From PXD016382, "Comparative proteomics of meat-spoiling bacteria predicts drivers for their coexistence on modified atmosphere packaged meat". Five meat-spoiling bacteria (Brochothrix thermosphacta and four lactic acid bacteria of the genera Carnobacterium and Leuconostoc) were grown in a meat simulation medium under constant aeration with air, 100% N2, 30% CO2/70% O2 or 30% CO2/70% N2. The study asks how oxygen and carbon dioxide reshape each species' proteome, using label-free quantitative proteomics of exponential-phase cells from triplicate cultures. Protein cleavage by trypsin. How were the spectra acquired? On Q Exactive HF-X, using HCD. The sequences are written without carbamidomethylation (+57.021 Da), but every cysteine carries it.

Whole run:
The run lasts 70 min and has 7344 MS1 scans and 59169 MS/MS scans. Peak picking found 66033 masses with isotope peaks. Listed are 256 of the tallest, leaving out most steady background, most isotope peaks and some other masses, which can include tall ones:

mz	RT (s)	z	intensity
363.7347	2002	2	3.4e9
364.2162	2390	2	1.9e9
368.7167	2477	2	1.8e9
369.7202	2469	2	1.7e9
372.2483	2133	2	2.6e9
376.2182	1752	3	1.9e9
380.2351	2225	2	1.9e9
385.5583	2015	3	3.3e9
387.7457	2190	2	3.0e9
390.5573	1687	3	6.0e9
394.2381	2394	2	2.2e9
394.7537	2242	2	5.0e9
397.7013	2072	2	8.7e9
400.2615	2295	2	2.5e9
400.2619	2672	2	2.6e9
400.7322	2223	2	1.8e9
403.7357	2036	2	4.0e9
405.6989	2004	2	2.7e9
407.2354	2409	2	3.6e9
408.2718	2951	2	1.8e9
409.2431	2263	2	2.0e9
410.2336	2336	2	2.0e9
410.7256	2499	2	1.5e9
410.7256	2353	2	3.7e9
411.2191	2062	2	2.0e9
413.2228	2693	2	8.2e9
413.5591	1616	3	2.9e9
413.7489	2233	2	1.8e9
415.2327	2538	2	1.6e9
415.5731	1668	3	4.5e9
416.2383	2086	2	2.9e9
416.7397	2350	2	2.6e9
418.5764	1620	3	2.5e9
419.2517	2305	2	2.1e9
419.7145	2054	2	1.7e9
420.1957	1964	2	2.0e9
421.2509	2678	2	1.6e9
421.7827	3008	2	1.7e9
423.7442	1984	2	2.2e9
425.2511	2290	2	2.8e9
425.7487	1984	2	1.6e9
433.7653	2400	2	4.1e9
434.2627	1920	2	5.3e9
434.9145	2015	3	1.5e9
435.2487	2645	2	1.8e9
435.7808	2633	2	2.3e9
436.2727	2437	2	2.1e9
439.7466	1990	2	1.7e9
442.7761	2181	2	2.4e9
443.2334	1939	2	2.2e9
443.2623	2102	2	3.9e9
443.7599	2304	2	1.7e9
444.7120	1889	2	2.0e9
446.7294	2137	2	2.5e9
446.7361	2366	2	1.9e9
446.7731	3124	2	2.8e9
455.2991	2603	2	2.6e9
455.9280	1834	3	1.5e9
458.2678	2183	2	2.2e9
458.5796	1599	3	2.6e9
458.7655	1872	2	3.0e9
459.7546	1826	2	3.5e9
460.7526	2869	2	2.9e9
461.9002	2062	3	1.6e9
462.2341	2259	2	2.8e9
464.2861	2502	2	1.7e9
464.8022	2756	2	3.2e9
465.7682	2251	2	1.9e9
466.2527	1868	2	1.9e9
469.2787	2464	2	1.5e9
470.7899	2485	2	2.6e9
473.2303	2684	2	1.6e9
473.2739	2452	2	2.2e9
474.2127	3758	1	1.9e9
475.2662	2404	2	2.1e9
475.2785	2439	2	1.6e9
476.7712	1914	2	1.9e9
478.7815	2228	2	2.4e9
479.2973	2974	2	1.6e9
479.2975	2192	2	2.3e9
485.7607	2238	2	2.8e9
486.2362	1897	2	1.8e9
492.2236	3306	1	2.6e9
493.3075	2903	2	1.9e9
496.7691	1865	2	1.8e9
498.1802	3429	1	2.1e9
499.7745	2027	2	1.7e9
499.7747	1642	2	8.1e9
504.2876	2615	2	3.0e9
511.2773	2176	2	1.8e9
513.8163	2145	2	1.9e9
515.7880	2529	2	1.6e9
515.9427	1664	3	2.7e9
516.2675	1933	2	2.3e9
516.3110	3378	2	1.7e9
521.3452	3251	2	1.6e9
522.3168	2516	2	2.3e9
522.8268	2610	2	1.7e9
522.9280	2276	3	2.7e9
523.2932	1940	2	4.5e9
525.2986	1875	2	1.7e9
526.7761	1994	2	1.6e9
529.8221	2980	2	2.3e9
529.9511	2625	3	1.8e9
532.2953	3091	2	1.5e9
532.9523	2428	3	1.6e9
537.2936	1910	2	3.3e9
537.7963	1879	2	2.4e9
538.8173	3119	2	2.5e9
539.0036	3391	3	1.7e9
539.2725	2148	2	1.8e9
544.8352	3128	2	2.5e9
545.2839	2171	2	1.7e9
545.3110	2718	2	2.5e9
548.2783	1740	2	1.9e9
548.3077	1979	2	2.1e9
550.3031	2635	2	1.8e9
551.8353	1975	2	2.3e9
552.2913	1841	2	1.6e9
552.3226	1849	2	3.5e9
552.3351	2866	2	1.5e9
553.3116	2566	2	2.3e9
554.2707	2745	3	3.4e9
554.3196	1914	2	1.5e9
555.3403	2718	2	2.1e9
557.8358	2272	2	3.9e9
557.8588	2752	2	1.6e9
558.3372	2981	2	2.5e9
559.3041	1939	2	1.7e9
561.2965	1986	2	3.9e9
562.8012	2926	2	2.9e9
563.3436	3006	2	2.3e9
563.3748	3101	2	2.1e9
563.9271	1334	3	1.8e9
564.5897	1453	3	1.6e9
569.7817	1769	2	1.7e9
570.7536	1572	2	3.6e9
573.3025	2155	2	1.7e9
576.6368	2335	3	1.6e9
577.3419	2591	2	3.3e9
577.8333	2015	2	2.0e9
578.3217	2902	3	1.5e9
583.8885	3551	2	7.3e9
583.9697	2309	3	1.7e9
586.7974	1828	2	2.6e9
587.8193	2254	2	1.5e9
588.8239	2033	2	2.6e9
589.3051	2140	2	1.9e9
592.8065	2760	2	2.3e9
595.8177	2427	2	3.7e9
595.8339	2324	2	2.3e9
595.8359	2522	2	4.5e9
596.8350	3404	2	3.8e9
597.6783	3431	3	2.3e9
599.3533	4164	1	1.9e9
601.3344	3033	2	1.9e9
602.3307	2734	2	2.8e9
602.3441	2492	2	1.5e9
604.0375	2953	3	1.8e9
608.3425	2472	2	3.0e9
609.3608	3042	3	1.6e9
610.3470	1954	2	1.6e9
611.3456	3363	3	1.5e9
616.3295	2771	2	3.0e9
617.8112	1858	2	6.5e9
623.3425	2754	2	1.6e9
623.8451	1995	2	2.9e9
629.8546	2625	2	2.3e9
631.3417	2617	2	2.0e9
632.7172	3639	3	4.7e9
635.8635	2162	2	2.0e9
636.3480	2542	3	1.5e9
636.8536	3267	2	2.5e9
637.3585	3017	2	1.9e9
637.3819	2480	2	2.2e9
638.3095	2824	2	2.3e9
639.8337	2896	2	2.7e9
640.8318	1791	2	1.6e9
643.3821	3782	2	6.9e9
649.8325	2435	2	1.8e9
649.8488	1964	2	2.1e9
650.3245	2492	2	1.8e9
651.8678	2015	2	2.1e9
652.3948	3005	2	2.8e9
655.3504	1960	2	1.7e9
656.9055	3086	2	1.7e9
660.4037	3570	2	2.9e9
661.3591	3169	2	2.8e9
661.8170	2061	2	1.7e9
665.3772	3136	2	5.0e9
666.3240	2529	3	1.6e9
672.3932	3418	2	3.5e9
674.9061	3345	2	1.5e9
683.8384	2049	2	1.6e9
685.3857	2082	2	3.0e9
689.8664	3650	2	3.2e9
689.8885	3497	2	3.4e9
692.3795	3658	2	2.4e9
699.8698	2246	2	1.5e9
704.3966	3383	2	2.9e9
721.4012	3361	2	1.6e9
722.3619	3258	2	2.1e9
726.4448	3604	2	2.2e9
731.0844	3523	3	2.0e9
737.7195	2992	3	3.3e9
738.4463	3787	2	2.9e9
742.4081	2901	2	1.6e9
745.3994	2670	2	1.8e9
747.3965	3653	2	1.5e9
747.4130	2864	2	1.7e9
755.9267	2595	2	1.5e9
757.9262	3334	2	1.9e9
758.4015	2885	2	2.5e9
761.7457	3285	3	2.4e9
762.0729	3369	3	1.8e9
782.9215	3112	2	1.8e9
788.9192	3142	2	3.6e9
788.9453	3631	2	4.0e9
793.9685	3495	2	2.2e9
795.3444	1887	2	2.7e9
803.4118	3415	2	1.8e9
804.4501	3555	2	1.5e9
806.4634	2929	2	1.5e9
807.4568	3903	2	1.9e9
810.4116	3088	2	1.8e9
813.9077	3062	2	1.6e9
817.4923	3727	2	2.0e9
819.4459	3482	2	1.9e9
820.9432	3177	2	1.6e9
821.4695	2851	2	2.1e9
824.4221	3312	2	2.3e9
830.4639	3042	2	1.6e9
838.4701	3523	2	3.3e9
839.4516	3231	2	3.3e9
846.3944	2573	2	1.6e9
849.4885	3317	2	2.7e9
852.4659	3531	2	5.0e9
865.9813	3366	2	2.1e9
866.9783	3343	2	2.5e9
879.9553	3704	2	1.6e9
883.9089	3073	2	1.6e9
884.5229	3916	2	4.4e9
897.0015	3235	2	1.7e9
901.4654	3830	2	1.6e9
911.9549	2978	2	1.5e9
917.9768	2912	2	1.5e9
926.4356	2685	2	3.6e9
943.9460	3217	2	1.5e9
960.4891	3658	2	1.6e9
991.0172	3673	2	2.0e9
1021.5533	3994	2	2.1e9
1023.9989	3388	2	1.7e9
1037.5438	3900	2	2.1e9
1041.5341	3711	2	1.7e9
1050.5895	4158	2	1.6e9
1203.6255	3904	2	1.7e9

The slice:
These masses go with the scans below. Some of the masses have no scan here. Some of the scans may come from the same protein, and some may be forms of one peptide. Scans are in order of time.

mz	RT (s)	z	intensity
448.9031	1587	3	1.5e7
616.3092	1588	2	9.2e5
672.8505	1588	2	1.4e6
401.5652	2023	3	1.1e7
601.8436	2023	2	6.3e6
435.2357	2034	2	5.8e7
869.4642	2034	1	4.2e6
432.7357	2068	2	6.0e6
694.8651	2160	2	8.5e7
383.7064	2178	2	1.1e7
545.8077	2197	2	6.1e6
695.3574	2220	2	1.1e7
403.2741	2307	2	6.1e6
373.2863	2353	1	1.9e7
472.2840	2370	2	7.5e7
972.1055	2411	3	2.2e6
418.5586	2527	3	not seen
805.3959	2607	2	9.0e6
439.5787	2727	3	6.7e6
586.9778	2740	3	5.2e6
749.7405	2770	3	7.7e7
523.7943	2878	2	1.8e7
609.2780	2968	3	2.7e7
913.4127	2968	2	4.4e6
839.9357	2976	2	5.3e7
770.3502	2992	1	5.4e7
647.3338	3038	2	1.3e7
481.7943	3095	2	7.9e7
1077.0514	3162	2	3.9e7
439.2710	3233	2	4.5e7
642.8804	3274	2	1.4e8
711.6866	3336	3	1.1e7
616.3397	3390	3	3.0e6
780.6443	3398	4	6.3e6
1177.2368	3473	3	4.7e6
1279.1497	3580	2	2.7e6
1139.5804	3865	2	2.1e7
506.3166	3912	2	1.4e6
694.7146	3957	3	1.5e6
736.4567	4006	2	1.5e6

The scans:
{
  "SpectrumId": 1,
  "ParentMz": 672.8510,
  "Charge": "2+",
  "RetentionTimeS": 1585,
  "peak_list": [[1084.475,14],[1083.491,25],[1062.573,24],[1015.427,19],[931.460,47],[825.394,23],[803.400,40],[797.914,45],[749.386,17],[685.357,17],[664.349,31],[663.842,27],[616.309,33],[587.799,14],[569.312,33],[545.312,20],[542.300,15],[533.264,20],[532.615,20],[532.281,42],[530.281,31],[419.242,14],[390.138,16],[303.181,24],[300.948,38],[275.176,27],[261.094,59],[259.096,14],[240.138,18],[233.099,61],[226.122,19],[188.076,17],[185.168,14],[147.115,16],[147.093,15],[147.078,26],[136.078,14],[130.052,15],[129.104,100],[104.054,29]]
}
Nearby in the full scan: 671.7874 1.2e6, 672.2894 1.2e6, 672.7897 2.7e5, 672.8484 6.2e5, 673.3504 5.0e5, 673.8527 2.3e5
Call: IGDKQEELEQR (confidence 99%)
Assignments: y2 = 303.181, y8 2+ = 530.281, b5 = 542.300, y4 = 545.312, y9 2+ = 587.799, y10 2+ = 616.309, p-H2O 2+ = 663.842, p-H2O 2+ M+1 = 664.349, y6 = 803.400, y7 = 931.460

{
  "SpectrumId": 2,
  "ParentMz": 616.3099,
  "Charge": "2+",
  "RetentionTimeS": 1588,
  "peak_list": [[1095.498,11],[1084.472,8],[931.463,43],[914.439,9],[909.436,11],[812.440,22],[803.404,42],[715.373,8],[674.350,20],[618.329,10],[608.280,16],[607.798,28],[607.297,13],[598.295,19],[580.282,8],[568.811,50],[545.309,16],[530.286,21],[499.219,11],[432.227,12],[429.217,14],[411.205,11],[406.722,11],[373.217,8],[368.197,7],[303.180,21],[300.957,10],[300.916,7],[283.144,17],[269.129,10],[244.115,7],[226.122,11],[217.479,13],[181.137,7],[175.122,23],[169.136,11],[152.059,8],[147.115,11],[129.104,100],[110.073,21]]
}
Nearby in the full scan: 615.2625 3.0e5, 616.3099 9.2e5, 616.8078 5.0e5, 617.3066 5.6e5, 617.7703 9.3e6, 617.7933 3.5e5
Against scan 1, this peptide measures about 113.08 Da lighter. The two peak together, so the shorter may have broken off the longer in the ion source. Shared peaks include scan 1's y2, y4, y6, y7 and y8 2+. Shifted by that mass: scan 1's b5 to 429.217 (b4 here).
Call: GDKQEELEQR (confidence 99%)
Assignments: y1 = 175.122, b3-H2O = 283.144, y2 = 303.180, b4-H2O = 411.205, b4 = 429.217, y3 = 432.227, y8 2+ = 530.286, y4 = 545.309, p-H2O 2+ = 607.297, p-NH3 2+ = 607.798, y5 = 674.350, y6 = 803.404, y7-NH3 = 914.439, y7 = 931.463

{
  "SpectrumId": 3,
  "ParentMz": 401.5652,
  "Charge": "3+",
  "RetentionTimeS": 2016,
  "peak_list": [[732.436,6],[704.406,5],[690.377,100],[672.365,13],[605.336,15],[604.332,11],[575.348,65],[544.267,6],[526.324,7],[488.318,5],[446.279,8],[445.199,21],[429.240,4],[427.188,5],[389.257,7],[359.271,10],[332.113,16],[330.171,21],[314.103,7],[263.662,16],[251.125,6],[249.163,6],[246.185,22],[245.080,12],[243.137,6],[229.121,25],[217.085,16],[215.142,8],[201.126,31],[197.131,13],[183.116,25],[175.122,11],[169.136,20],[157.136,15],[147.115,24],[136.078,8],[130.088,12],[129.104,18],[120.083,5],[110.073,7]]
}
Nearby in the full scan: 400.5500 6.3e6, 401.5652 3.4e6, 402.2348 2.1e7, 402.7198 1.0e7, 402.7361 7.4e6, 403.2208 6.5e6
Call: IDELNTELKK (confidence 60%); alternatively something else (confidence 40%)
Assignments: y1-NH3 = 130.088, y1 = 147.115, a2 = 201.126, b2 = 229.121, a3 = 330.171, y6 = 732.436

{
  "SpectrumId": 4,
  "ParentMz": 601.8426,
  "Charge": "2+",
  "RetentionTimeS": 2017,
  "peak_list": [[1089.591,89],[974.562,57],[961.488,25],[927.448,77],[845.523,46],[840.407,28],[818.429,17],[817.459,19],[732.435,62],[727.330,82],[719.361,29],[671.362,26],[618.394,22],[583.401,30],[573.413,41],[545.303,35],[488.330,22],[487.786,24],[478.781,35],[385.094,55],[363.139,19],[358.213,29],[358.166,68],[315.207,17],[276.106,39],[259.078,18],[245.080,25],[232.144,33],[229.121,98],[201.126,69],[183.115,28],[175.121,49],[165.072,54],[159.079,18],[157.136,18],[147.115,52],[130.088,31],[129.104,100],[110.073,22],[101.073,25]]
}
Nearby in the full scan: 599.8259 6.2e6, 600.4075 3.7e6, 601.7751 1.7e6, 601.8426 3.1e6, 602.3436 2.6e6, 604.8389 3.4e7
Call: IDELNTELKK (confidence 99%)
Assignments: y1-H2O = 129.104, y1-NH3 = 130.088, y1 = 147.115, a2 = 201.126, b2 = 229.121, internal DE = 245.080, b3 = 358.166, y8-H2O 2+ = 478.781, y8 2+ = 487.786, y9 2+ = 545.303, y5 = 618.394, y6 = 732.435, y7 = 845.523, y8 = 974.562, y9 = 1089.591

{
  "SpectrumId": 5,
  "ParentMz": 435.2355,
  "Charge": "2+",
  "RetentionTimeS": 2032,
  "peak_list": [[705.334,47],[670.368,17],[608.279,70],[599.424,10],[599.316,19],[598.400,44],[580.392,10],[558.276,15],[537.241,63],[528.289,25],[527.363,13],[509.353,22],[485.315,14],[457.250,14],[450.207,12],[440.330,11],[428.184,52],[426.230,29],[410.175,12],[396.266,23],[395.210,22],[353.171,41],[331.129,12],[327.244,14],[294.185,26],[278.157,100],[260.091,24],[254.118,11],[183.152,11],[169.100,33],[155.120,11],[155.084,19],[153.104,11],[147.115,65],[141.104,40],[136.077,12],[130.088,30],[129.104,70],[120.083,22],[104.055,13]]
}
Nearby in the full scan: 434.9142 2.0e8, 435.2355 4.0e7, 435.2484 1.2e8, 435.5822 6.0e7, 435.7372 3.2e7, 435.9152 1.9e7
Call: QAAAAYFK (confidence 99%)
Assignments: imm(F) = 120.083, y1-H2O = 129.104, y1-NH3 = 130.088, imm(Y) = 136.077, y1 = 147.115, b3-NH3 = 254.118, y2 = 294.185, b5-H2O = 395.210, p-H2O 2+ = 426.230, y3 = 457.250, y4 = 528.289, b6-H2O = 558.276, y6 = 670.368
Likely also present: KVVISAPASGDMK (3+, m/z 434.91): y2 = 278.157, b3 = 327.244, b4 = 440.330, y4 = 450.207, b5 = 527.363, y5 = 537.241, b6 = 598.400, y6 = 608.279, y7 = 705.334

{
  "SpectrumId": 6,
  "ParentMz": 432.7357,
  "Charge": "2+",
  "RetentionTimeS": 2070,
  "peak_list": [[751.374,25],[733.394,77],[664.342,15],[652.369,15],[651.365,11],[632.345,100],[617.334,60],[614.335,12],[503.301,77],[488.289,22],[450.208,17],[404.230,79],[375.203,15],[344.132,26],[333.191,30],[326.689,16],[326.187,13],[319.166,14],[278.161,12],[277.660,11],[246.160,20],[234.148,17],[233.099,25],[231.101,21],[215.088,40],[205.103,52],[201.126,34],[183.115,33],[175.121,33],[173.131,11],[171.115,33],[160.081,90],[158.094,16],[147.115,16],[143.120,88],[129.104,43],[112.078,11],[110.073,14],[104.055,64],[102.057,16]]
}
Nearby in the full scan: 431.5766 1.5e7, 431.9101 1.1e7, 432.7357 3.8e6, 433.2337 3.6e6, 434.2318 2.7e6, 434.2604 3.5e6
Call: ISTLMGDK (confidence 99%)
Assignments: imm(M) = 104.055, y1-H2O = 129.104, y1 = 147.115, a2 = 173.131, b2-H2O = 183.115, b2 = 201.126, y3 = 319.166, y4 = 450.208, y6 = 664.342, y7 = 751.374

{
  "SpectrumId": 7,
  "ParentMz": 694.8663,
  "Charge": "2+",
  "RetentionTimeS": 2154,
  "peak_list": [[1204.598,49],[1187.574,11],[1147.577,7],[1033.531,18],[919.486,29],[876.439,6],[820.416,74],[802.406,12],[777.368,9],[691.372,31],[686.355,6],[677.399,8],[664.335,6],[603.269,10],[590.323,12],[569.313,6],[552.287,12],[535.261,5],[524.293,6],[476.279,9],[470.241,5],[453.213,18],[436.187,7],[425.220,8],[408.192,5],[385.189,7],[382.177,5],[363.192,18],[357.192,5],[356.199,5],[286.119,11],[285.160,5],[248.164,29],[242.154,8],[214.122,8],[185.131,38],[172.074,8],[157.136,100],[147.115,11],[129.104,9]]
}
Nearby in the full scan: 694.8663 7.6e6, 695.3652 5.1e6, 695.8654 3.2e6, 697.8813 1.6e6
Call: AIGNNVETNLDTK (confidence 99%)
Assignments: y1-H2O = 129.104, y1 = 147.115, a2 = 157.136, internal GN = 172.074, b2 = 185.131, internal NV = 214.122, b3 = 242.154, y2 = 248.164, internal IGN = 285.160, internal GNN = 286.119, b4 = 356.199, y3 = 363.192, internal GNNV = 385.189, b5-NH3 = 453.213, b5 = 470.241, y4 = 476.279, b6-NH3 = 552.287, b6 = 569.313, y5 = 590.323, p-NH3 2+ = 686.355, y6 = 691.372, y7-H2O = 802.406, y7 = 820.416, y8 = 919.486, y9 = 1033.531, y10 = 1147.577, y11-NH3 = 1187.574, y11 = 1204.598

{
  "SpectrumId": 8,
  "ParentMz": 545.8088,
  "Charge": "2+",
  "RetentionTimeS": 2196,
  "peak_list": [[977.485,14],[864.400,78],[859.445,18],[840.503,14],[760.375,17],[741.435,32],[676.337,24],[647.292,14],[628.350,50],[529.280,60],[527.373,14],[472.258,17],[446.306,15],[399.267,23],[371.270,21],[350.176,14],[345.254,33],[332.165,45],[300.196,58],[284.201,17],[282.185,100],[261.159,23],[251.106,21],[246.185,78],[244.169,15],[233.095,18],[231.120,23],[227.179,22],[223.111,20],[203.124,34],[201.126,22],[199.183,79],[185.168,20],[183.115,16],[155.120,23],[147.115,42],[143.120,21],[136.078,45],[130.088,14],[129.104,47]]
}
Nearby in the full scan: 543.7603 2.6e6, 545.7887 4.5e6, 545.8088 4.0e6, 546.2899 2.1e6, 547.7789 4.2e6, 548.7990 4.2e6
Call: YSVIVGPNNK (confidence 99%)
Assignments: y1-H2O = 129.104, y1-NH3 = 130.088, imm(Y) = 136.078, y1 = 147.115, a2 = 223.111, b2-H2O = 233.095, b2 = 251.106, y2 = 261.159, internal SVI-H2O = 282.185, internal SVI = 300.196, b3-H2O = 332.165, b3 = 350.176, internal SVIV = 399.267, y4 = 472.258, y5 = 529.280, y6 = 628.350, y7 = 741.435, y8 = 840.503

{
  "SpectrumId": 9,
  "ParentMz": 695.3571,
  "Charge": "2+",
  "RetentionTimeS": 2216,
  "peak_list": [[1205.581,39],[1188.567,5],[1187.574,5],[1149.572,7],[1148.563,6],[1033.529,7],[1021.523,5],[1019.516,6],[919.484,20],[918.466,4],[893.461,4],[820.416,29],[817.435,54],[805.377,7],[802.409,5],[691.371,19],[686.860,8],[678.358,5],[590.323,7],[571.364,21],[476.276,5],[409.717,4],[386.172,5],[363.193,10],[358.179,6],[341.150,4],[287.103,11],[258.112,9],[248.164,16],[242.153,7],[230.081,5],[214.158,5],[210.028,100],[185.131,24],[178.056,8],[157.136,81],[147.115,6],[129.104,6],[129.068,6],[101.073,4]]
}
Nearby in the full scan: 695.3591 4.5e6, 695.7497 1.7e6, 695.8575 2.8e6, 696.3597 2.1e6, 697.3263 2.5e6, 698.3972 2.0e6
Relative to scan 7, the neutral mass is about 0.98 Da heavier. The peaks in common include that scan's y2, y3, y4, y5, y6, y7, y8 and y9. Shifted by that mass: scan 7's y10 to 1148.563, y11 to 1205.581.
Call: AIGN[+0.9840]NVETNLDTK (confidence 95%)
Assignments: y1-H2O = 129.104, y1 = 147.115, a2 = 157.136, b2 = 185.131, a3 = 214.158, internal N[+0.9840]N = 230.081, b3 = 242.153, y2 = 248.164, internal GN[+0.9840]N = 287.103, y3 = 363.193, internal GN[+0.9840]NV = 386.172, y4 = 476.276, y5 = 590.323, y6 = 691.371, y7-H2O = 802.409, y7 = 820.416, y8 = 919.484, y9 = 1033.529, y10 = 1148.563, y10 M+1 = 1149.572, y11-H2O = 1187.574, y11 = 1205.581

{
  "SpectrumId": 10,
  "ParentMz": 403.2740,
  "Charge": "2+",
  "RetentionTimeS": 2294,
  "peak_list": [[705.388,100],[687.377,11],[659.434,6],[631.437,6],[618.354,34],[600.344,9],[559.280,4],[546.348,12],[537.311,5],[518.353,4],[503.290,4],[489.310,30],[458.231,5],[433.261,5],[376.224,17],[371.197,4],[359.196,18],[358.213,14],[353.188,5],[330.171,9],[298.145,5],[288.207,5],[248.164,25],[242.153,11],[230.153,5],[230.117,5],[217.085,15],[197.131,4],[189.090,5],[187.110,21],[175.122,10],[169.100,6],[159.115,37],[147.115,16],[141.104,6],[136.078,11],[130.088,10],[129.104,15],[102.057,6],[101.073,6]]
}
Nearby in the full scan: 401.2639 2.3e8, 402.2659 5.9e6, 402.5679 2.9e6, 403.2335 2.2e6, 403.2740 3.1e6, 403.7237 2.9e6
Call: no confident match

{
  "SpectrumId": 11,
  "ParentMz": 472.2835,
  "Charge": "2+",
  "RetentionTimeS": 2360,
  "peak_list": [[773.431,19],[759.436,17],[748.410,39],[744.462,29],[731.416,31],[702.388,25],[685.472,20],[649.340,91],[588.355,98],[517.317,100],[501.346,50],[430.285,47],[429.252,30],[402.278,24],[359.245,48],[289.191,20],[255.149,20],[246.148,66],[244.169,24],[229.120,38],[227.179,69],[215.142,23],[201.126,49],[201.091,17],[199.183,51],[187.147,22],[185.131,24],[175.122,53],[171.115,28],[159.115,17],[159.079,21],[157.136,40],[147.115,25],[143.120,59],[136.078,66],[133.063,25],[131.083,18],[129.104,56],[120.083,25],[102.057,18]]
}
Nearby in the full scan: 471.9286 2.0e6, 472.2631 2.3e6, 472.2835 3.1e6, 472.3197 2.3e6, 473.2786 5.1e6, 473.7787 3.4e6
Call: EEAIVLAAK (confidence 90%)
Assignments: a1 = 102.057, y1-H2O = 129.104, y1 = 147.115, y2-NH3 = 201.126, y3 = 289.191, y4 = 402.278, y5 = 501.346, y7 = 685.472

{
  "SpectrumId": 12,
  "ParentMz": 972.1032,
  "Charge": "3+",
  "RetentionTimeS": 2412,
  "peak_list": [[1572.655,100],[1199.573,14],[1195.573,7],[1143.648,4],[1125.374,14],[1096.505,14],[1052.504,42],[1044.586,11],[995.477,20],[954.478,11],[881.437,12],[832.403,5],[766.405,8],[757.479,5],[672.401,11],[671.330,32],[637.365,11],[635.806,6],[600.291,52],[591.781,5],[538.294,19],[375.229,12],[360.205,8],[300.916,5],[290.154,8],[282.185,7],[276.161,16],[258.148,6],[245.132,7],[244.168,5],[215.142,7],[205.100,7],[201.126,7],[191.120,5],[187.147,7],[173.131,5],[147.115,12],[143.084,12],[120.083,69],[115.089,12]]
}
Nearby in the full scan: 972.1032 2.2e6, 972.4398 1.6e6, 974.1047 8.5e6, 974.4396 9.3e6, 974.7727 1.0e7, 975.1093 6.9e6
Call: not identified

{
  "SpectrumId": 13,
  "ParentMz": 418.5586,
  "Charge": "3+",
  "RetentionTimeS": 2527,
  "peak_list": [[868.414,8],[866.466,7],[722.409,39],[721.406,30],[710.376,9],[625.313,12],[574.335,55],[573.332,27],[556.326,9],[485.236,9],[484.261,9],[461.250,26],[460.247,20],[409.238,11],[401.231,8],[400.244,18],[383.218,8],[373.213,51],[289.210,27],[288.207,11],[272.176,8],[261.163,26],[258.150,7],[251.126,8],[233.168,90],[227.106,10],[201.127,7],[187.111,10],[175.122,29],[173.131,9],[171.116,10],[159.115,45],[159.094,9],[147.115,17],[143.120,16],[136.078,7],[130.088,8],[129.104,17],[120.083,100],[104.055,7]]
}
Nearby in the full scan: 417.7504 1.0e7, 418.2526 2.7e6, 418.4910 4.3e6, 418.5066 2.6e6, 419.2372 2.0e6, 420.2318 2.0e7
Call: IGLTGWTDHPR isolated at M+1 (confidence 90%)
Assignments: a2 = 143.120, imm(W) = 159.094, b2 = 171.116, y1 = 175.122, y2 = 272.176, y3 = 409.238, y8 2+ = 485.236, y5 = 625.313, y7 = 868.414

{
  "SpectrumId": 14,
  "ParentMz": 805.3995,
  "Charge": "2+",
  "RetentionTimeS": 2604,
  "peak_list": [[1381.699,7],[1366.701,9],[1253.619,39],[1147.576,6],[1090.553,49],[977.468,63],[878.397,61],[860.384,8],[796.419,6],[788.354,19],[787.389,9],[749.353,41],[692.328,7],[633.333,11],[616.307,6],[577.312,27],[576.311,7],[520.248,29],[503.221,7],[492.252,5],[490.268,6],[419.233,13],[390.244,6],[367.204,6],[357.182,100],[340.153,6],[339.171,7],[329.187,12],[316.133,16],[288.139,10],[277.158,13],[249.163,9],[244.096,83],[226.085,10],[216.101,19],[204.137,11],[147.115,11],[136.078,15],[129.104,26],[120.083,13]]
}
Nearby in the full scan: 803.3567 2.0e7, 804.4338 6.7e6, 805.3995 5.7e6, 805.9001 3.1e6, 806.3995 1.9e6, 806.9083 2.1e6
Call: NELYLVEGDSAGGSAK (confidence 95%)
Assignments: y1-H2O = 129.104, imm(Y) = 136.078, y1 = 147.115, a2 = 216.101, b2-H2O = 226.085, b2 = 244.096, internal LY-CO = 249.163, internal LY = 277.158, a3 = 329.187, b3-H2O = 339.171, b3-NH3 = 340.153, b3 = 357.182, internal LYL = 390.244, y5 = 419.233, y6 = 490.268, a4 = 492.252, b4-NH3 = 503.221, b4 = 520.248, b5-NH3 = 616.307, b5 = 633.333, y8 = 692.328, y9 = 749.353, y10-H2O = 860.384, y10 = 878.397, y11 = 977.468, y12 = 1090.553, y13 = 1253.619, y14 = 1366.701

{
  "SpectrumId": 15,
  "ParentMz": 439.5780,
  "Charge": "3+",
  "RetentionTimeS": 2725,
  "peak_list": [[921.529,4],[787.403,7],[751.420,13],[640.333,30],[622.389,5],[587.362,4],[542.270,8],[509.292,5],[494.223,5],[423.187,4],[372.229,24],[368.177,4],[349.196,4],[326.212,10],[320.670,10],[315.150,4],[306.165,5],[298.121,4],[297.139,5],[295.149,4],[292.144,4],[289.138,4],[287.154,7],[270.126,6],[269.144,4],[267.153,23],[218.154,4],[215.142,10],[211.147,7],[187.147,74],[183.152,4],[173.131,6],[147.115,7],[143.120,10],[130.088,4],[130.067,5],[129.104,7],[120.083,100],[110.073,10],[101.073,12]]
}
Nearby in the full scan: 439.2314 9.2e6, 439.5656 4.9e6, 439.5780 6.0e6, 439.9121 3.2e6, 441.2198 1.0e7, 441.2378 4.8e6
Call: FFTGIEIHPGAK (confidence 99%)
Assignments: imm(H) = 110.073, imm(F) = 120.083, y1-H2O = 129.104, y1-NH3 = 130.088, y1 = 147.115, y2 = 218.154, a2 = 267.153, internal HPG = 292.144, b2 = 295.149, y4 = 372.229, y5 = 509.292, y7 = 751.420, y9 = 921.529

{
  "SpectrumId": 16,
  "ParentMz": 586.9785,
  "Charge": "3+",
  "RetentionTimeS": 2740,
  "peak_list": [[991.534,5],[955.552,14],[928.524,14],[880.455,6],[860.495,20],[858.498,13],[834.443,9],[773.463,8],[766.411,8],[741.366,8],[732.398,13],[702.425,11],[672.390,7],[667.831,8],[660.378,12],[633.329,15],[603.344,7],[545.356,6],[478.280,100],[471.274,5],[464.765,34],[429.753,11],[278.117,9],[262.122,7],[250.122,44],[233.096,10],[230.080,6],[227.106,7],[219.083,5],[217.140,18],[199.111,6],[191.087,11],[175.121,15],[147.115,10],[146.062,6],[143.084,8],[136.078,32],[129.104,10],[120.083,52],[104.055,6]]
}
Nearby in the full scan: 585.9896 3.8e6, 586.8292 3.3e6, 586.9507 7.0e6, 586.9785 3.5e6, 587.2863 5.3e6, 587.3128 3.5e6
Call: KATSSSAVFNYN[+0.9840]DILK (confidence 85%); alternatively something else (confidence 15%)
Assignments: imm(F) = 120.083, y1-H2O = 129.104, imm(Y) = 136.078, y1 = 147.115, y5 = 603.344, b7 = 633.329, b8 = 732.398, b14-H2O 2+ = 741.366, y6 = 766.411, y7 = 880.455

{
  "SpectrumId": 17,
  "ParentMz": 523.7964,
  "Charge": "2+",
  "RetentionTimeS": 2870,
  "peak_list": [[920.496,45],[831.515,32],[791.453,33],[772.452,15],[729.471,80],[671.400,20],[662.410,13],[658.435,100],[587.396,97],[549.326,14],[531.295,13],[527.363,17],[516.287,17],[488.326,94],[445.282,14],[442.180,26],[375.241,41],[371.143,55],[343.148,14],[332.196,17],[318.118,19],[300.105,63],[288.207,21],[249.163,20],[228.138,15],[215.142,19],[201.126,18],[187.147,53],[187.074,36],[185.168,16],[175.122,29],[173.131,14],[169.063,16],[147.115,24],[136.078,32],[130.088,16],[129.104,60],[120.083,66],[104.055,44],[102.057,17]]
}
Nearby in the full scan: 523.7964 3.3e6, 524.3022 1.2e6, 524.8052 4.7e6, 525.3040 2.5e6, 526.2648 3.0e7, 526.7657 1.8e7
Call: EGMAAVISIR (confidence 99%)
Assignments: a1 = 102.057, imm(M) = 104.055, b2-H2O = 169.063, internal IS-CO = 173.131, y1 = 175.122, b2 = 187.074, internal IS = 201.126, y2 = 288.207, b3-H2O = 300.105, b3 = 318.118, b4-H2O = 371.143, y3 = 375.241, b5-H2O = 442.180, y4 = 488.326, y5 = 587.396, y6 = 658.435, y7 = 729.471

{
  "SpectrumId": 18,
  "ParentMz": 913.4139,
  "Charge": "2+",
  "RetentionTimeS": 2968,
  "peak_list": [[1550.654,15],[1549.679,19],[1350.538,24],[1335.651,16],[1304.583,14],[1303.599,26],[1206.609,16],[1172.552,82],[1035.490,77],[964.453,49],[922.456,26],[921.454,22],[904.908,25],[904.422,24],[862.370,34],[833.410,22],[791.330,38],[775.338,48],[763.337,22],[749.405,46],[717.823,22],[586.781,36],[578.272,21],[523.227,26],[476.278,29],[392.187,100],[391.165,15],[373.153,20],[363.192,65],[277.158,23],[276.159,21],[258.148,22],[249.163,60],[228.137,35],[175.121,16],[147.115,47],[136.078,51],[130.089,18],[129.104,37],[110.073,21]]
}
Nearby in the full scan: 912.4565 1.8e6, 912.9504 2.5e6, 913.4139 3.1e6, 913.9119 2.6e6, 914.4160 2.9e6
Call: YIDMMHAMNNELSEK (confidence 99%)
Assignments: imm(H) = 110.073, y1-H2O = 129.104, y1-NH3 = 130.089, imm(Y) = 136.078, y1 = 147.115, a2 = 249.163, y2-H2O = 258.148, y2 = 276.159, b2 = 277.158, y3 = 363.192, b3 = 392.187, y4 = 476.278, b4 = 523.227, y10-NH3 2+ = 578.272, y10 2+ = 586.781, y12 2+ = 717.823, a6 = 763.337, y13 2+ = 775.338, b6 = 791.330, y7 = 833.410, b7 = 862.370, y8 = 964.453, y9 = 1035.490, y10 = 1172.552, y11 = 1303.599, b11 = 1350.538, y13 = 1549.679, b13 = 1550.654

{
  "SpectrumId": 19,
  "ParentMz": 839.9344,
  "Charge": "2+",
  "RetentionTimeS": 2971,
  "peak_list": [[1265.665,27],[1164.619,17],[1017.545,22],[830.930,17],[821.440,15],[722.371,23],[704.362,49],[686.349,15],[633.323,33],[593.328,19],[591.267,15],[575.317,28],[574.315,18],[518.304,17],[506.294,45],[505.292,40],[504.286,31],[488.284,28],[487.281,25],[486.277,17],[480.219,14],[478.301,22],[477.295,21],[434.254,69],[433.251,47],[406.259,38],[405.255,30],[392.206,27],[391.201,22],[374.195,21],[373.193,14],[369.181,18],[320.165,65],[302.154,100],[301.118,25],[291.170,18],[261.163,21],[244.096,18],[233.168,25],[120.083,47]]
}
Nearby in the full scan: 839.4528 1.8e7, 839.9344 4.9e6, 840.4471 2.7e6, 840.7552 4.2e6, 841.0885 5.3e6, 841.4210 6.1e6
Call: QDGITFNTGNINLSGK (confidence 90%)
Assignments: imm(F) = 120.083, b2 = 244.096, y3 = 291.170, b3 = 301.118, y5 = 518.304, p-H2O 2+ = 830.930, y10 = 1017.545, y11 = 1164.619, y12 = 1265.665

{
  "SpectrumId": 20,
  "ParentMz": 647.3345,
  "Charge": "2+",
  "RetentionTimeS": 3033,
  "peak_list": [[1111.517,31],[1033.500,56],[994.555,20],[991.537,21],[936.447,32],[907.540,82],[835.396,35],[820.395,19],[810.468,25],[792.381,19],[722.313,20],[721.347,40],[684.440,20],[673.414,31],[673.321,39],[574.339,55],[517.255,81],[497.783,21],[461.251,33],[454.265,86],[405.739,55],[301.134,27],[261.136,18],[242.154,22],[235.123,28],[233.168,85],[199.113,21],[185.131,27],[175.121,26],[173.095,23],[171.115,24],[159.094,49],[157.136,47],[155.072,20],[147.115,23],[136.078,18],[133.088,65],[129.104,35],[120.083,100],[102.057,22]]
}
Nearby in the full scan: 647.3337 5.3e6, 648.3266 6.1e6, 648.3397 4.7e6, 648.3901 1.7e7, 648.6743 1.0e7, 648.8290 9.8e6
Call: FIPTLMDEAEK (confidence 99%)
Assignments: imm(E) = 102.057, imm(F) = 120.083, y1-H2O = 129.104, y1 = 147.115, a2 = 233.168, y9 2+ = 517.255, y6 = 722.313, y7 = 835.396, y8 = 936.447, y9 = 1033.500

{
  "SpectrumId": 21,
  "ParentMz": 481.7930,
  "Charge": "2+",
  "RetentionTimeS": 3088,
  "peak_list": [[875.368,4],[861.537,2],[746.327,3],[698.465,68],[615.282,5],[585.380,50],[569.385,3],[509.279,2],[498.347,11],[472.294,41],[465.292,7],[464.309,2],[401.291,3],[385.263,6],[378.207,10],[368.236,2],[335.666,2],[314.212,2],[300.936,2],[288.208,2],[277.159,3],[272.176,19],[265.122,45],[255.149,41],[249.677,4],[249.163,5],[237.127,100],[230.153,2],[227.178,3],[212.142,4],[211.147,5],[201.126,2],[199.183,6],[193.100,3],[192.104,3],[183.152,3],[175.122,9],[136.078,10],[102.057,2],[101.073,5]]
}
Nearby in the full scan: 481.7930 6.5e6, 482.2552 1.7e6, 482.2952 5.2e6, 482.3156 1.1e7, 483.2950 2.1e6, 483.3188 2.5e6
Call: TYLLSLPR (confidence 99%)
Assignments: imm(Y) = 136.078, y1 = 175.122, internal LP-CO = 183.152, internal LL-CO = 199.183, internal LS = 201.126, internal LP = 211.147, internal LL = 227.178, a2 = 237.127, internal YL-CO = 249.163, y2-NH3 = 255.149, b2 = 265.122, y2 = 272.176, internal YL = 277.159, internal LLS = 314.212, y3-NH3 = 368.236, b3 = 378.207, y3 = 385.263, y4 = 472.294, y5 = 585.380, y6 = 698.465, y7 = 861.537
Likely also present: DLRDDMEAPLLR (3+, m/z 481.92): y2 = 288.208, y3 = 401.291, y4 = 498.347, y5 = 569.385, b5 = 615.282, b6 = 746.327, b7 = 875.368

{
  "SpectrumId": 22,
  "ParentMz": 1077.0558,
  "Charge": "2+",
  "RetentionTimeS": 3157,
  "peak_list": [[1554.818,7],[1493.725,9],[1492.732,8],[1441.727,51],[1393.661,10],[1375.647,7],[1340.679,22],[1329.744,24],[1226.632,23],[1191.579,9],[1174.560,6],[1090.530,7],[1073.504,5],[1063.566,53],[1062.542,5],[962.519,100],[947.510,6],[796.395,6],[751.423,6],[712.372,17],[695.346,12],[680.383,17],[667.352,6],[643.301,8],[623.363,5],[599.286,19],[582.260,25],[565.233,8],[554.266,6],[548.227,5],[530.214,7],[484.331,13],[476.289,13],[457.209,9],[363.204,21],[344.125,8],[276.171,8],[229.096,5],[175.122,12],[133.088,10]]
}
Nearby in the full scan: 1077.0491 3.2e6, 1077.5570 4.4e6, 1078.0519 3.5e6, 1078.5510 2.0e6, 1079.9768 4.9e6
Call: AAIDNNITNYTPNAGFLSTR (confidence 99%)
Assignments: y1 = 175.122, internal NN = 229.096, y2 = 276.171, internal DNN = 344.125, y3 = 363.204, internal IDNN = 457.209, y4 = 476.289, b6-NH3 = 582.260, b6 = 599.286, y5 = 623.363, y6 = 680.383, b7-NH3 = 695.346, b7 = 712.372, y7 = 751.423, b8-NH3 = 796.395, y9 = 962.519, a10 = 1062.542, y10 = 1063.566, b10-NH3 = 1073.504, b10 = 1090.530, b11-NH3 = 1174.560, b11 = 1191.579, y11 = 1226.632, y12 = 1340.679, y13 = 1441.727, y14 = 1554.818

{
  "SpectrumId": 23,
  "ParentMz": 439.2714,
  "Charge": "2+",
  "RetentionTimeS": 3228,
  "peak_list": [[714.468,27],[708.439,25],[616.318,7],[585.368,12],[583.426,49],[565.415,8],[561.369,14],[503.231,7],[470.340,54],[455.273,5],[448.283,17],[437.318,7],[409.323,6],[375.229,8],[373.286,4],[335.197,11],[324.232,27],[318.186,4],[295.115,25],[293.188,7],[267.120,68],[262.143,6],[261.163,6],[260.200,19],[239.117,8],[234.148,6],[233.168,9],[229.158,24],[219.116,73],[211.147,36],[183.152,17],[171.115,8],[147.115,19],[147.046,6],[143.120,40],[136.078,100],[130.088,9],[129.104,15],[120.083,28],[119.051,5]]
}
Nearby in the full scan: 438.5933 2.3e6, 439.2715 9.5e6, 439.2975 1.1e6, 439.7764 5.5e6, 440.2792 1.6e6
Call: YMLPLIK (confidence 99%)
Assignments: y1-H2O = 129.104, y1-NH3 = 130.088, imm(Y) = 136.078, y1 = 147.115, internal LP-CO = 183.152, internal LP = 211.147, y2 = 260.200, a2 = 267.120, b2 = 295.115, internal LPL = 324.232, y3 = 373.286, internal LPLI = 437.318, internal MLPL = 455.273, y4 = 470.340, y5 = 583.426, y6 = 714.468

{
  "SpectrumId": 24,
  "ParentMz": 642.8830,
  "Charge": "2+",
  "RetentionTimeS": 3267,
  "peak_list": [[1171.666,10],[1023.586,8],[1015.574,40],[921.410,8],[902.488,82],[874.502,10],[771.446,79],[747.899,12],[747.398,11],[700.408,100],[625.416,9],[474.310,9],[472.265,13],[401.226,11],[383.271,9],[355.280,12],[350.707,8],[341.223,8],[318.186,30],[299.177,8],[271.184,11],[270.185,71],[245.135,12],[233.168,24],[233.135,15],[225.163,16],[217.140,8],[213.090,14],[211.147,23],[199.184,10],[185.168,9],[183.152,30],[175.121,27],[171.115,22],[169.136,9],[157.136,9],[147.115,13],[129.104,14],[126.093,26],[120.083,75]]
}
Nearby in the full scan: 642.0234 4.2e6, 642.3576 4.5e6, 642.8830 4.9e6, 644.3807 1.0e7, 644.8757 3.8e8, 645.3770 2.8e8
Call: IGVLMAPESIVR (confidence 99%)
Assignments: b2 = 171.115, y1 = 175.121, internal LM-CO = 217.140, internal LM = 245.135, b3 = 270.185, y6 2+ = 350.707, b4 = 383.271, internal GVLM = 401.226, y4 = 474.310, y6 = 700.408, y7 = 771.446, y8 = 902.488, y9 = 1015.574, y11 = 1171.666

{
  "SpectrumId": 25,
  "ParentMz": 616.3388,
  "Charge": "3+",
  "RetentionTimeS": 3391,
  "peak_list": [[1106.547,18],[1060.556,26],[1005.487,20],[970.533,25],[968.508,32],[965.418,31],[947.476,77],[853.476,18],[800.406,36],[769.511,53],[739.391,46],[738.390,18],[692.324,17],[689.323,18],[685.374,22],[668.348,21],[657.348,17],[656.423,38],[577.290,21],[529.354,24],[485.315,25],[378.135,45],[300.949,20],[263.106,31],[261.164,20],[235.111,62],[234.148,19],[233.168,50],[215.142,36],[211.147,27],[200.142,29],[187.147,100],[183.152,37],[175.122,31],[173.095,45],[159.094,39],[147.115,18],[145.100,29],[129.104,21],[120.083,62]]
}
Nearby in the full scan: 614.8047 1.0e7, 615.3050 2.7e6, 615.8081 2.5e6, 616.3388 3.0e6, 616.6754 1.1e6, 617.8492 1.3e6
Call: KPFAVLLLGTDN[+0.9840]DLDSK (confidence 90%)
Assignments: imm(F) = 120.083, y1-H2O = 129.104, y1 = 147.115, y2 = 234.148, y5 = 577.290, b6 = 656.423, y6 = 692.324, b7 = 769.511, y9 = 965.418

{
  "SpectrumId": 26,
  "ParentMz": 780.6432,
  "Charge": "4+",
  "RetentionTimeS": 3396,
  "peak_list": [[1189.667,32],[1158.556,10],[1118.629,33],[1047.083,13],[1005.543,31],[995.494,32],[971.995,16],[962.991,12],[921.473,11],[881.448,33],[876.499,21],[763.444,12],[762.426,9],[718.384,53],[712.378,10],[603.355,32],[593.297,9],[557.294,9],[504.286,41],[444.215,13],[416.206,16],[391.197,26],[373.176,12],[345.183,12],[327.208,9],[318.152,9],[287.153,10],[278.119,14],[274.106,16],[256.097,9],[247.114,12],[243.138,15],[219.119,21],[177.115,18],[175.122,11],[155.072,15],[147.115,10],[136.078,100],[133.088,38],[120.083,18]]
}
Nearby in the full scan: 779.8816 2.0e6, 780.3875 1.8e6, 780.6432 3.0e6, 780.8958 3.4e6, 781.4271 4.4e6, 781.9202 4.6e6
Call: N[+0.9840]GTTLHFKPDPTIFSTTTYNYDVLSER isolated at M+1 (confidence 90%)
Assignments: imm(F) = 120.083, imm(Y) = 136.078, y1 = 175.122, b3-H2O = 256.097, b3 = 274.106, internal YN = 278.119, y3 = 391.197, y4 = 504.286, y5 = 603.355, b13 2+ = 712.378, y6 = 718.384, y7 = 881.448, b17-H2O 2+ = 921.473, b18-H2O 2+ = 971.995, y8 = 995.494, y9 = 1158.556

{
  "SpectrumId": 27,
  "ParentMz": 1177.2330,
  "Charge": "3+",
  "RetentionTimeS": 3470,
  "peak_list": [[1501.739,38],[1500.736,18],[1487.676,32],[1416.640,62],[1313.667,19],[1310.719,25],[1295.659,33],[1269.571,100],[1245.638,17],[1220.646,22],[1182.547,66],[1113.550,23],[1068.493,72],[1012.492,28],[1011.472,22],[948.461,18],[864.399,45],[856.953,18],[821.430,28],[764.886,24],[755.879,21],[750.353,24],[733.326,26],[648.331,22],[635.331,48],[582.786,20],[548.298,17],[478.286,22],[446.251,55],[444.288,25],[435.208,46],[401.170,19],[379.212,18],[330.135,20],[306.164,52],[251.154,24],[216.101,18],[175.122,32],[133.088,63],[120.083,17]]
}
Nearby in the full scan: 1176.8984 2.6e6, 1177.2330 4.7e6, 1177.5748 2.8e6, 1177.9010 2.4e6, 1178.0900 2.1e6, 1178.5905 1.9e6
Call: IHQVTTTCATSISQIAAEEAFSNGFNDSLEMR isolated at M+1 (confidence 99%)
Assignments: imm(F) = 120.083, y1 = 175.122, internal SQ = 216.101, b2 = 251.154, y2 = 306.164, internal AEE = 330.135, b3 = 379.212, internal AAEE = 401.170, y3 = 435.208, b4 = 478.286, y4 = 548.298, y5 = 635.331, b12-H2O 2+ = 648.331, y6-NH3 = 733.326, y6 = 750.353, b14-H2O 2+ = 755.879, b14 2+ = 764.886, b15 2+ = 821.430, b16 2+ = 856.953, y7 = 864.399, y8 = 1011.472, y9 = 1068.493, b10 = 1113.550, y10 = 1182.547, y11 = 1269.571, b12-H2O = 1295.659, b12 = 1313.667, y12 = 1416.640, y13 = 1487.676

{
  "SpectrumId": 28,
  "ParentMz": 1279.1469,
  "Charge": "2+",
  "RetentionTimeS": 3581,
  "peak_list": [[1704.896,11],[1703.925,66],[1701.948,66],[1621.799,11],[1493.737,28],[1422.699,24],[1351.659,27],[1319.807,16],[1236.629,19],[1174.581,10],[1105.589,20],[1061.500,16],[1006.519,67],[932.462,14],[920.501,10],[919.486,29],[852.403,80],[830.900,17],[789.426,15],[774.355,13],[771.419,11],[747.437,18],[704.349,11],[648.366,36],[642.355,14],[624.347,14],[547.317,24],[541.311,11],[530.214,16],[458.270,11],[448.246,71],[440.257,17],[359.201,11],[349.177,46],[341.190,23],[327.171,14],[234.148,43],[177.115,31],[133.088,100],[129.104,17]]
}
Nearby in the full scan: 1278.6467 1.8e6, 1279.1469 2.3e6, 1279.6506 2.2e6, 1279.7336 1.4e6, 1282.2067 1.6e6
Call: LSGTVTTFQQAADMVSGDVTVVDSK isolated at M+1 (confidence 98%)
Assignments: y1-H2O = 129.104, y2 = 234.148, b4-H2O = 341.190, y3 = 349.177, b4 = 359.201, b5-H2O = 440.257, y4 = 448.246, b5 = 458.270, b6-H2O = 541.311, y5 = 547.317, b7-H2O = 642.355, y6 = 648.366, y7 = 747.437, b8-H2O = 789.426, y9 = 919.486, y10 = 1006.519, y11 = 1105.589, y12 = 1236.629, y13 = 1351.659, y14 = 1422.699, y15 = 1493.737, y16 = 1621.799

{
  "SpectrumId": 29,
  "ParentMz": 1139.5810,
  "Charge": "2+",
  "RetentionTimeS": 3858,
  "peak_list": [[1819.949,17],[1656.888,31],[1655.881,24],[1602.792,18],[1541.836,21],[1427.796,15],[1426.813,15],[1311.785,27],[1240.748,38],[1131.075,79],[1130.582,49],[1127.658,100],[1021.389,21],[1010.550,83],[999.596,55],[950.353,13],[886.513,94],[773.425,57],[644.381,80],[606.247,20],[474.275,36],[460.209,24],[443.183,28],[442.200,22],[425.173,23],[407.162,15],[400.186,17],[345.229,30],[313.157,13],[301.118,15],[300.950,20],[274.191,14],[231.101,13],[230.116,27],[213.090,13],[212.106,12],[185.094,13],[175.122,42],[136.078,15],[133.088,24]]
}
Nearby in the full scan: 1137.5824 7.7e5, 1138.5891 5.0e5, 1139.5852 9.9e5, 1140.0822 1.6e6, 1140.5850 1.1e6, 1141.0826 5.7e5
Call: QTTEYNDDAIQILEGLEAVR (confidence 99%)
Assignments: imm(Y) = 136.078, y1 = 175.122, b2-H2O = 212.106, b2-NH3 = 213.090, b2 = 230.116, internal TE = 231.101, y2 = 274.191, b3-H2O = 313.157, y3 = 345.229, internal EYN = 407.162, b4-H2O = 442.200, b4-NH3 = 443.183, b4 = 460.209, y4 = 474.275, b5-NH3 = 606.247, y6 = 644.381, y7 = 773.425, y8 = 886.513, b8-NH3 = 950.353, y9 = 999.596, b9-NH3 = 1021.389, y10 = 1127.658, p-H2O 2+ = 1130.582, p-NH3 2+ = 1131.075, y11 = 1240.748, y12 = 1311.785, y13 = 1426.813, y14 = 1541.836, y15 = 1655.881, y15 M+1 = 1656.888

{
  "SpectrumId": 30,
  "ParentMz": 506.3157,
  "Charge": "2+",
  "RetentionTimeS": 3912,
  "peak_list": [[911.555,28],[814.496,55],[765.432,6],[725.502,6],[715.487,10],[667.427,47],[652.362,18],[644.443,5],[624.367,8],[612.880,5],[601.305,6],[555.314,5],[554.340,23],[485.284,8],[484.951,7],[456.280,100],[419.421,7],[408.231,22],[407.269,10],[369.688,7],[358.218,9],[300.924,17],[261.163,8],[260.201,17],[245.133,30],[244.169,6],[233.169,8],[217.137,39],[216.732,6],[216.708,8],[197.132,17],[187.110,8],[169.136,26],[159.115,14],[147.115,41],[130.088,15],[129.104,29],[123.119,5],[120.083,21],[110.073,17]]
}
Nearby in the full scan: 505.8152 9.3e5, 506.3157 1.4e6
Call: VPFLFFIK isolated at M+1 (confidence 99%)
Assignments: imm(F) = 120.083, y1-H2O = 129.104, y1-NH3 = 130.088, y1 = 147.115, a2 = 169.136, b2 = 197.132, internal PF-CO = 217.137, internal FL-CO = 233.169, internal PF = 245.133, y2 = 260.201, internal FL = 261.163, internal PFL = 358.218, y3 = 407.269, internal FLF = 408.231, y7 2+ = 456.280, y4 = 554.340, internal PFLFF = 652.362, y5 = 667.427, y6 = 814.496, y7 = 911.555

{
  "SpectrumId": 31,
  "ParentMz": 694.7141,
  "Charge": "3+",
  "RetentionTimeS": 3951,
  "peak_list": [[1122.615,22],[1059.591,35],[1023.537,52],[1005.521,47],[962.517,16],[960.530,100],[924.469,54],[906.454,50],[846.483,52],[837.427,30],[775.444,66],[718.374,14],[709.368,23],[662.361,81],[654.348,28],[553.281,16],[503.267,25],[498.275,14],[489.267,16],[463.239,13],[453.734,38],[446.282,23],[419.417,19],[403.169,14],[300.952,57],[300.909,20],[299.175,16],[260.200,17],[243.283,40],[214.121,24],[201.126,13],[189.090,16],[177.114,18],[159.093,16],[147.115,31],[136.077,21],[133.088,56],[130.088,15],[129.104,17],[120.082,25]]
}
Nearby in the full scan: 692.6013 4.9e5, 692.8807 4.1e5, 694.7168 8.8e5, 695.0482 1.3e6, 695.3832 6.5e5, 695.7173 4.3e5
Call: TSGGLHGVGASVVNALSEWLK (confidence 99%)
Assignments: y1-H2O = 129.104, y1-NH3 = 130.088, y1 = 147.115, imm(W) = 159.093, b2 = 189.090, internal LS = 201.126, internal VN = 214.121, y2 = 260.200, internal NAL = 299.175, internal SEW = 403.169, y3 = 446.282, b11-H2O 2+ = 453.734, b12-H2O 2+ = 503.267, b6 = 553.281, b15 2+ = 654.348, y5 = 662.361, b8 = 709.368, y6 = 775.444, b10 = 837.427, y7 = 846.483, b11-H2O = 906.454, b11 = 924.469, y8 = 960.530, b12-H2O = 1005.521, b12 = 1023.537, y9 = 1059.591, b13 = 1122.615

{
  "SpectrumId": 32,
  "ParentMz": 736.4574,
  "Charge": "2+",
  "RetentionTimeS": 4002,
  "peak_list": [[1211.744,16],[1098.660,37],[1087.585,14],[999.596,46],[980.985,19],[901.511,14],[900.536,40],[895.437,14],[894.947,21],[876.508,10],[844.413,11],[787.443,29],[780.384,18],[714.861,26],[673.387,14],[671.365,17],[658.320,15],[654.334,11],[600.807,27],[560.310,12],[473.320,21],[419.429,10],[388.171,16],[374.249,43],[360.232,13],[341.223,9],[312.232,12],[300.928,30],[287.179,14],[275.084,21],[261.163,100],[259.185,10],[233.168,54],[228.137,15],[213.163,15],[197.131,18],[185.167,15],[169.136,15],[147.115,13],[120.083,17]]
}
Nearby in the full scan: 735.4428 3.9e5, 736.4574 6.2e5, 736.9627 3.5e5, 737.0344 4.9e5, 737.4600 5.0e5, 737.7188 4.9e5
Call: LFIVVLNLDNLAK (confidence 99%)
Assignments: imm(F) = 120.083, y1 = 147.115, internal IV-CO = 185.167, internal IV = 213.163, internal LN = 228.137, a2 = 233.168, b2 = 261.163, internal IVV = 312.232, internal LNL = 341.223, internal FIV = 360.232, b3 = 374.249, b4 = 473.320, y5 = 560.310, y6 = 673.387, y7 = 787.443, y8 = 900.536, y9 = 999.596, y10 = 1098.660, y11 = 1211.744

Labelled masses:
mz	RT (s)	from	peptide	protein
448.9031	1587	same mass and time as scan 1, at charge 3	IGDKQEELEQR	Putative ABC transporter, ATP-binding protein (A0A2X0S8J4)
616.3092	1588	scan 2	GDKQEELEQR	Putative ABC transporter, ATP-binding protein (A0A2X0S8J4)
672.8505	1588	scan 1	IGDKQEELEQR	Putative ABC transporter, ATP-binding protein (A0A2X0S8J4)
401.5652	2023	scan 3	IDELNTELKK (uncertain)	cysE, if the peptide is right
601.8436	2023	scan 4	IDELNTELKK	cysE
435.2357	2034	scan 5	QAAAAYFK	dapX
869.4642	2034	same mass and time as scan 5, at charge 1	QAAAAYFK	dapX
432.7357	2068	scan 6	ISTLMGDK	parE
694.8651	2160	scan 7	AIGNNVETNLDTK	LytR family transcriptional regulator (A0A1D2L3G1)
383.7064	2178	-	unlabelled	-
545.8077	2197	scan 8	YSVIVGPNNK	Uncharacterized protein (A0A1D2KLT0)
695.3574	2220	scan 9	AIGN[+0.9840]NVETNLDTK	LytR family transcriptional regulator (A0A1D2L3G1)
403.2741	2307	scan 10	unlabelled	-
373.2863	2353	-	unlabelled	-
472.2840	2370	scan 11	EEAIVLAAK	dapX
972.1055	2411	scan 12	unlabelled	-
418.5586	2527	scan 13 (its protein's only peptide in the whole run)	IGLTGWTDHPR isolated at M+1	DUF72 domain-containing protein (A0A2X0QCF8) (rests on one peptide)
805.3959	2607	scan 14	NELYLVEGDSAGGSAK	parE
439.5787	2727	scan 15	FFTGIEIHPGAK	cysE
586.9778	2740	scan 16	KATSSSAVFNYN[+0.9840]DILK	LytR family transcriptional regulator (A0A1D2L3G1)
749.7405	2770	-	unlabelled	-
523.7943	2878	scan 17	EGMAAVISIR	parE
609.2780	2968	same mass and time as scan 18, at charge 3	YIDMMHAMNNELSEK	DegV family protein (A0A1D2KZS7)
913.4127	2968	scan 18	YIDMMHAMNNELSEK	DegV family protein (A0A1D2KZS7)
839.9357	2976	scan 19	QDGITFNTGNINLSGK	LytR family transcriptional regulator (A0A1D2L3G1)
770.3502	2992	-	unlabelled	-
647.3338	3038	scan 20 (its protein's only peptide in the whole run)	FIPTLMDEAEK	ecfT (rests on one peptide)
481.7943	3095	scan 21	TYLLSLPR	LytR family transcriptional regulator (A0A1D2L3G1)
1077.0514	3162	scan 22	AAIDNNITNYTPNAGFLSTR	dapX
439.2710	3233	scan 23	YMLPLIK	parE
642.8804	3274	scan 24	IGVLMAPESIVR	dapX
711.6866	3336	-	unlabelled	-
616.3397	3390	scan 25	KPFAVLLLGTDN[+0.9840]DLDSK	LytR family transcriptional regulator (A0A1D2L3G1)
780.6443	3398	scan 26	N[+0.9840]GTTLHFKPDPTIFSTTTYNYDVLSER isolated at M+1	parE
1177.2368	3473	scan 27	IHQVTTTCATSISQIAAEEAFSNGFNDSLEMR isolated at M+1	dapX
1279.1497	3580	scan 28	LSGTVTTFQQAADMVSGDVTVVDSK isolated at M+1	DegV family protein (A0A1D2KZS7)
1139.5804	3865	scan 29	QTTEYNDDAIQILEGLEAVR	parE
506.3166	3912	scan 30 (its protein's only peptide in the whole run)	VPFLFFIK isolated at M+1	ecfT (rests on one peptide)
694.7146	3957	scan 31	TSGGLHGVGASVVNALSEWLK	parE
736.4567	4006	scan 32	LFIVVLNLDNLAK	DegV family protein (A0A1D2KZS7)

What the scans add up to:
- Scans 1 and 2: 2 peptides of Putative ABC transporter, ATP-binding protein (BTBSAS_20161, A0A2X0S8J4). These scans cover residues 118-128 of its 521 residues.
- Scans 4 and 15: 2 peptides of Serine acetyltransferase (cysE, A0A1D2KCX0). These scans cover residues 62-73 and 188-197 of its 212 residues. Scan 3 may belong here too.
- Scans 5, 11, 22, 24 and 27: 5 peptides of Aminotransferase (dapX, A0A2X0QQA9). These scans cover residues 52-79, 181-189, 240-251 and 256-287 of its 384 residues.
- Scans 6, 14, 17, 23, 26, 29 and 31: 7 peptides of DNA topoisomerase 4 subunit B (parE, A0A1D2L0P2). These scans cover residues 4-23, 112-132, 165-191, 318-327, 423-438, 521-527 and 614-621 of its 659 residues.
- Scans 7, 9, 16, 19, 21 and 25: 5 peptides of LytR family transcriptional regulator (CNY62_05840, A0A1D2L3G1). These scans cover residues 65-81, 104-111, 181-196 and 229-257 of its 318 residues.
- Scans 18, 28 and 32: 3 peptides of DegV family protein (CNY62_10915, A0A1D2KZS7). These scans cover residues 93-117, 156-168 and 225-239 of its 279 residues.
- Scans 20 and 30: 2 peptides of Energy-coupling factor transporter transmembrane protein EcfT (ecfT, A0A1D2L5E6). These scans cover residues 60-67 and 166-176 of its 265 residues.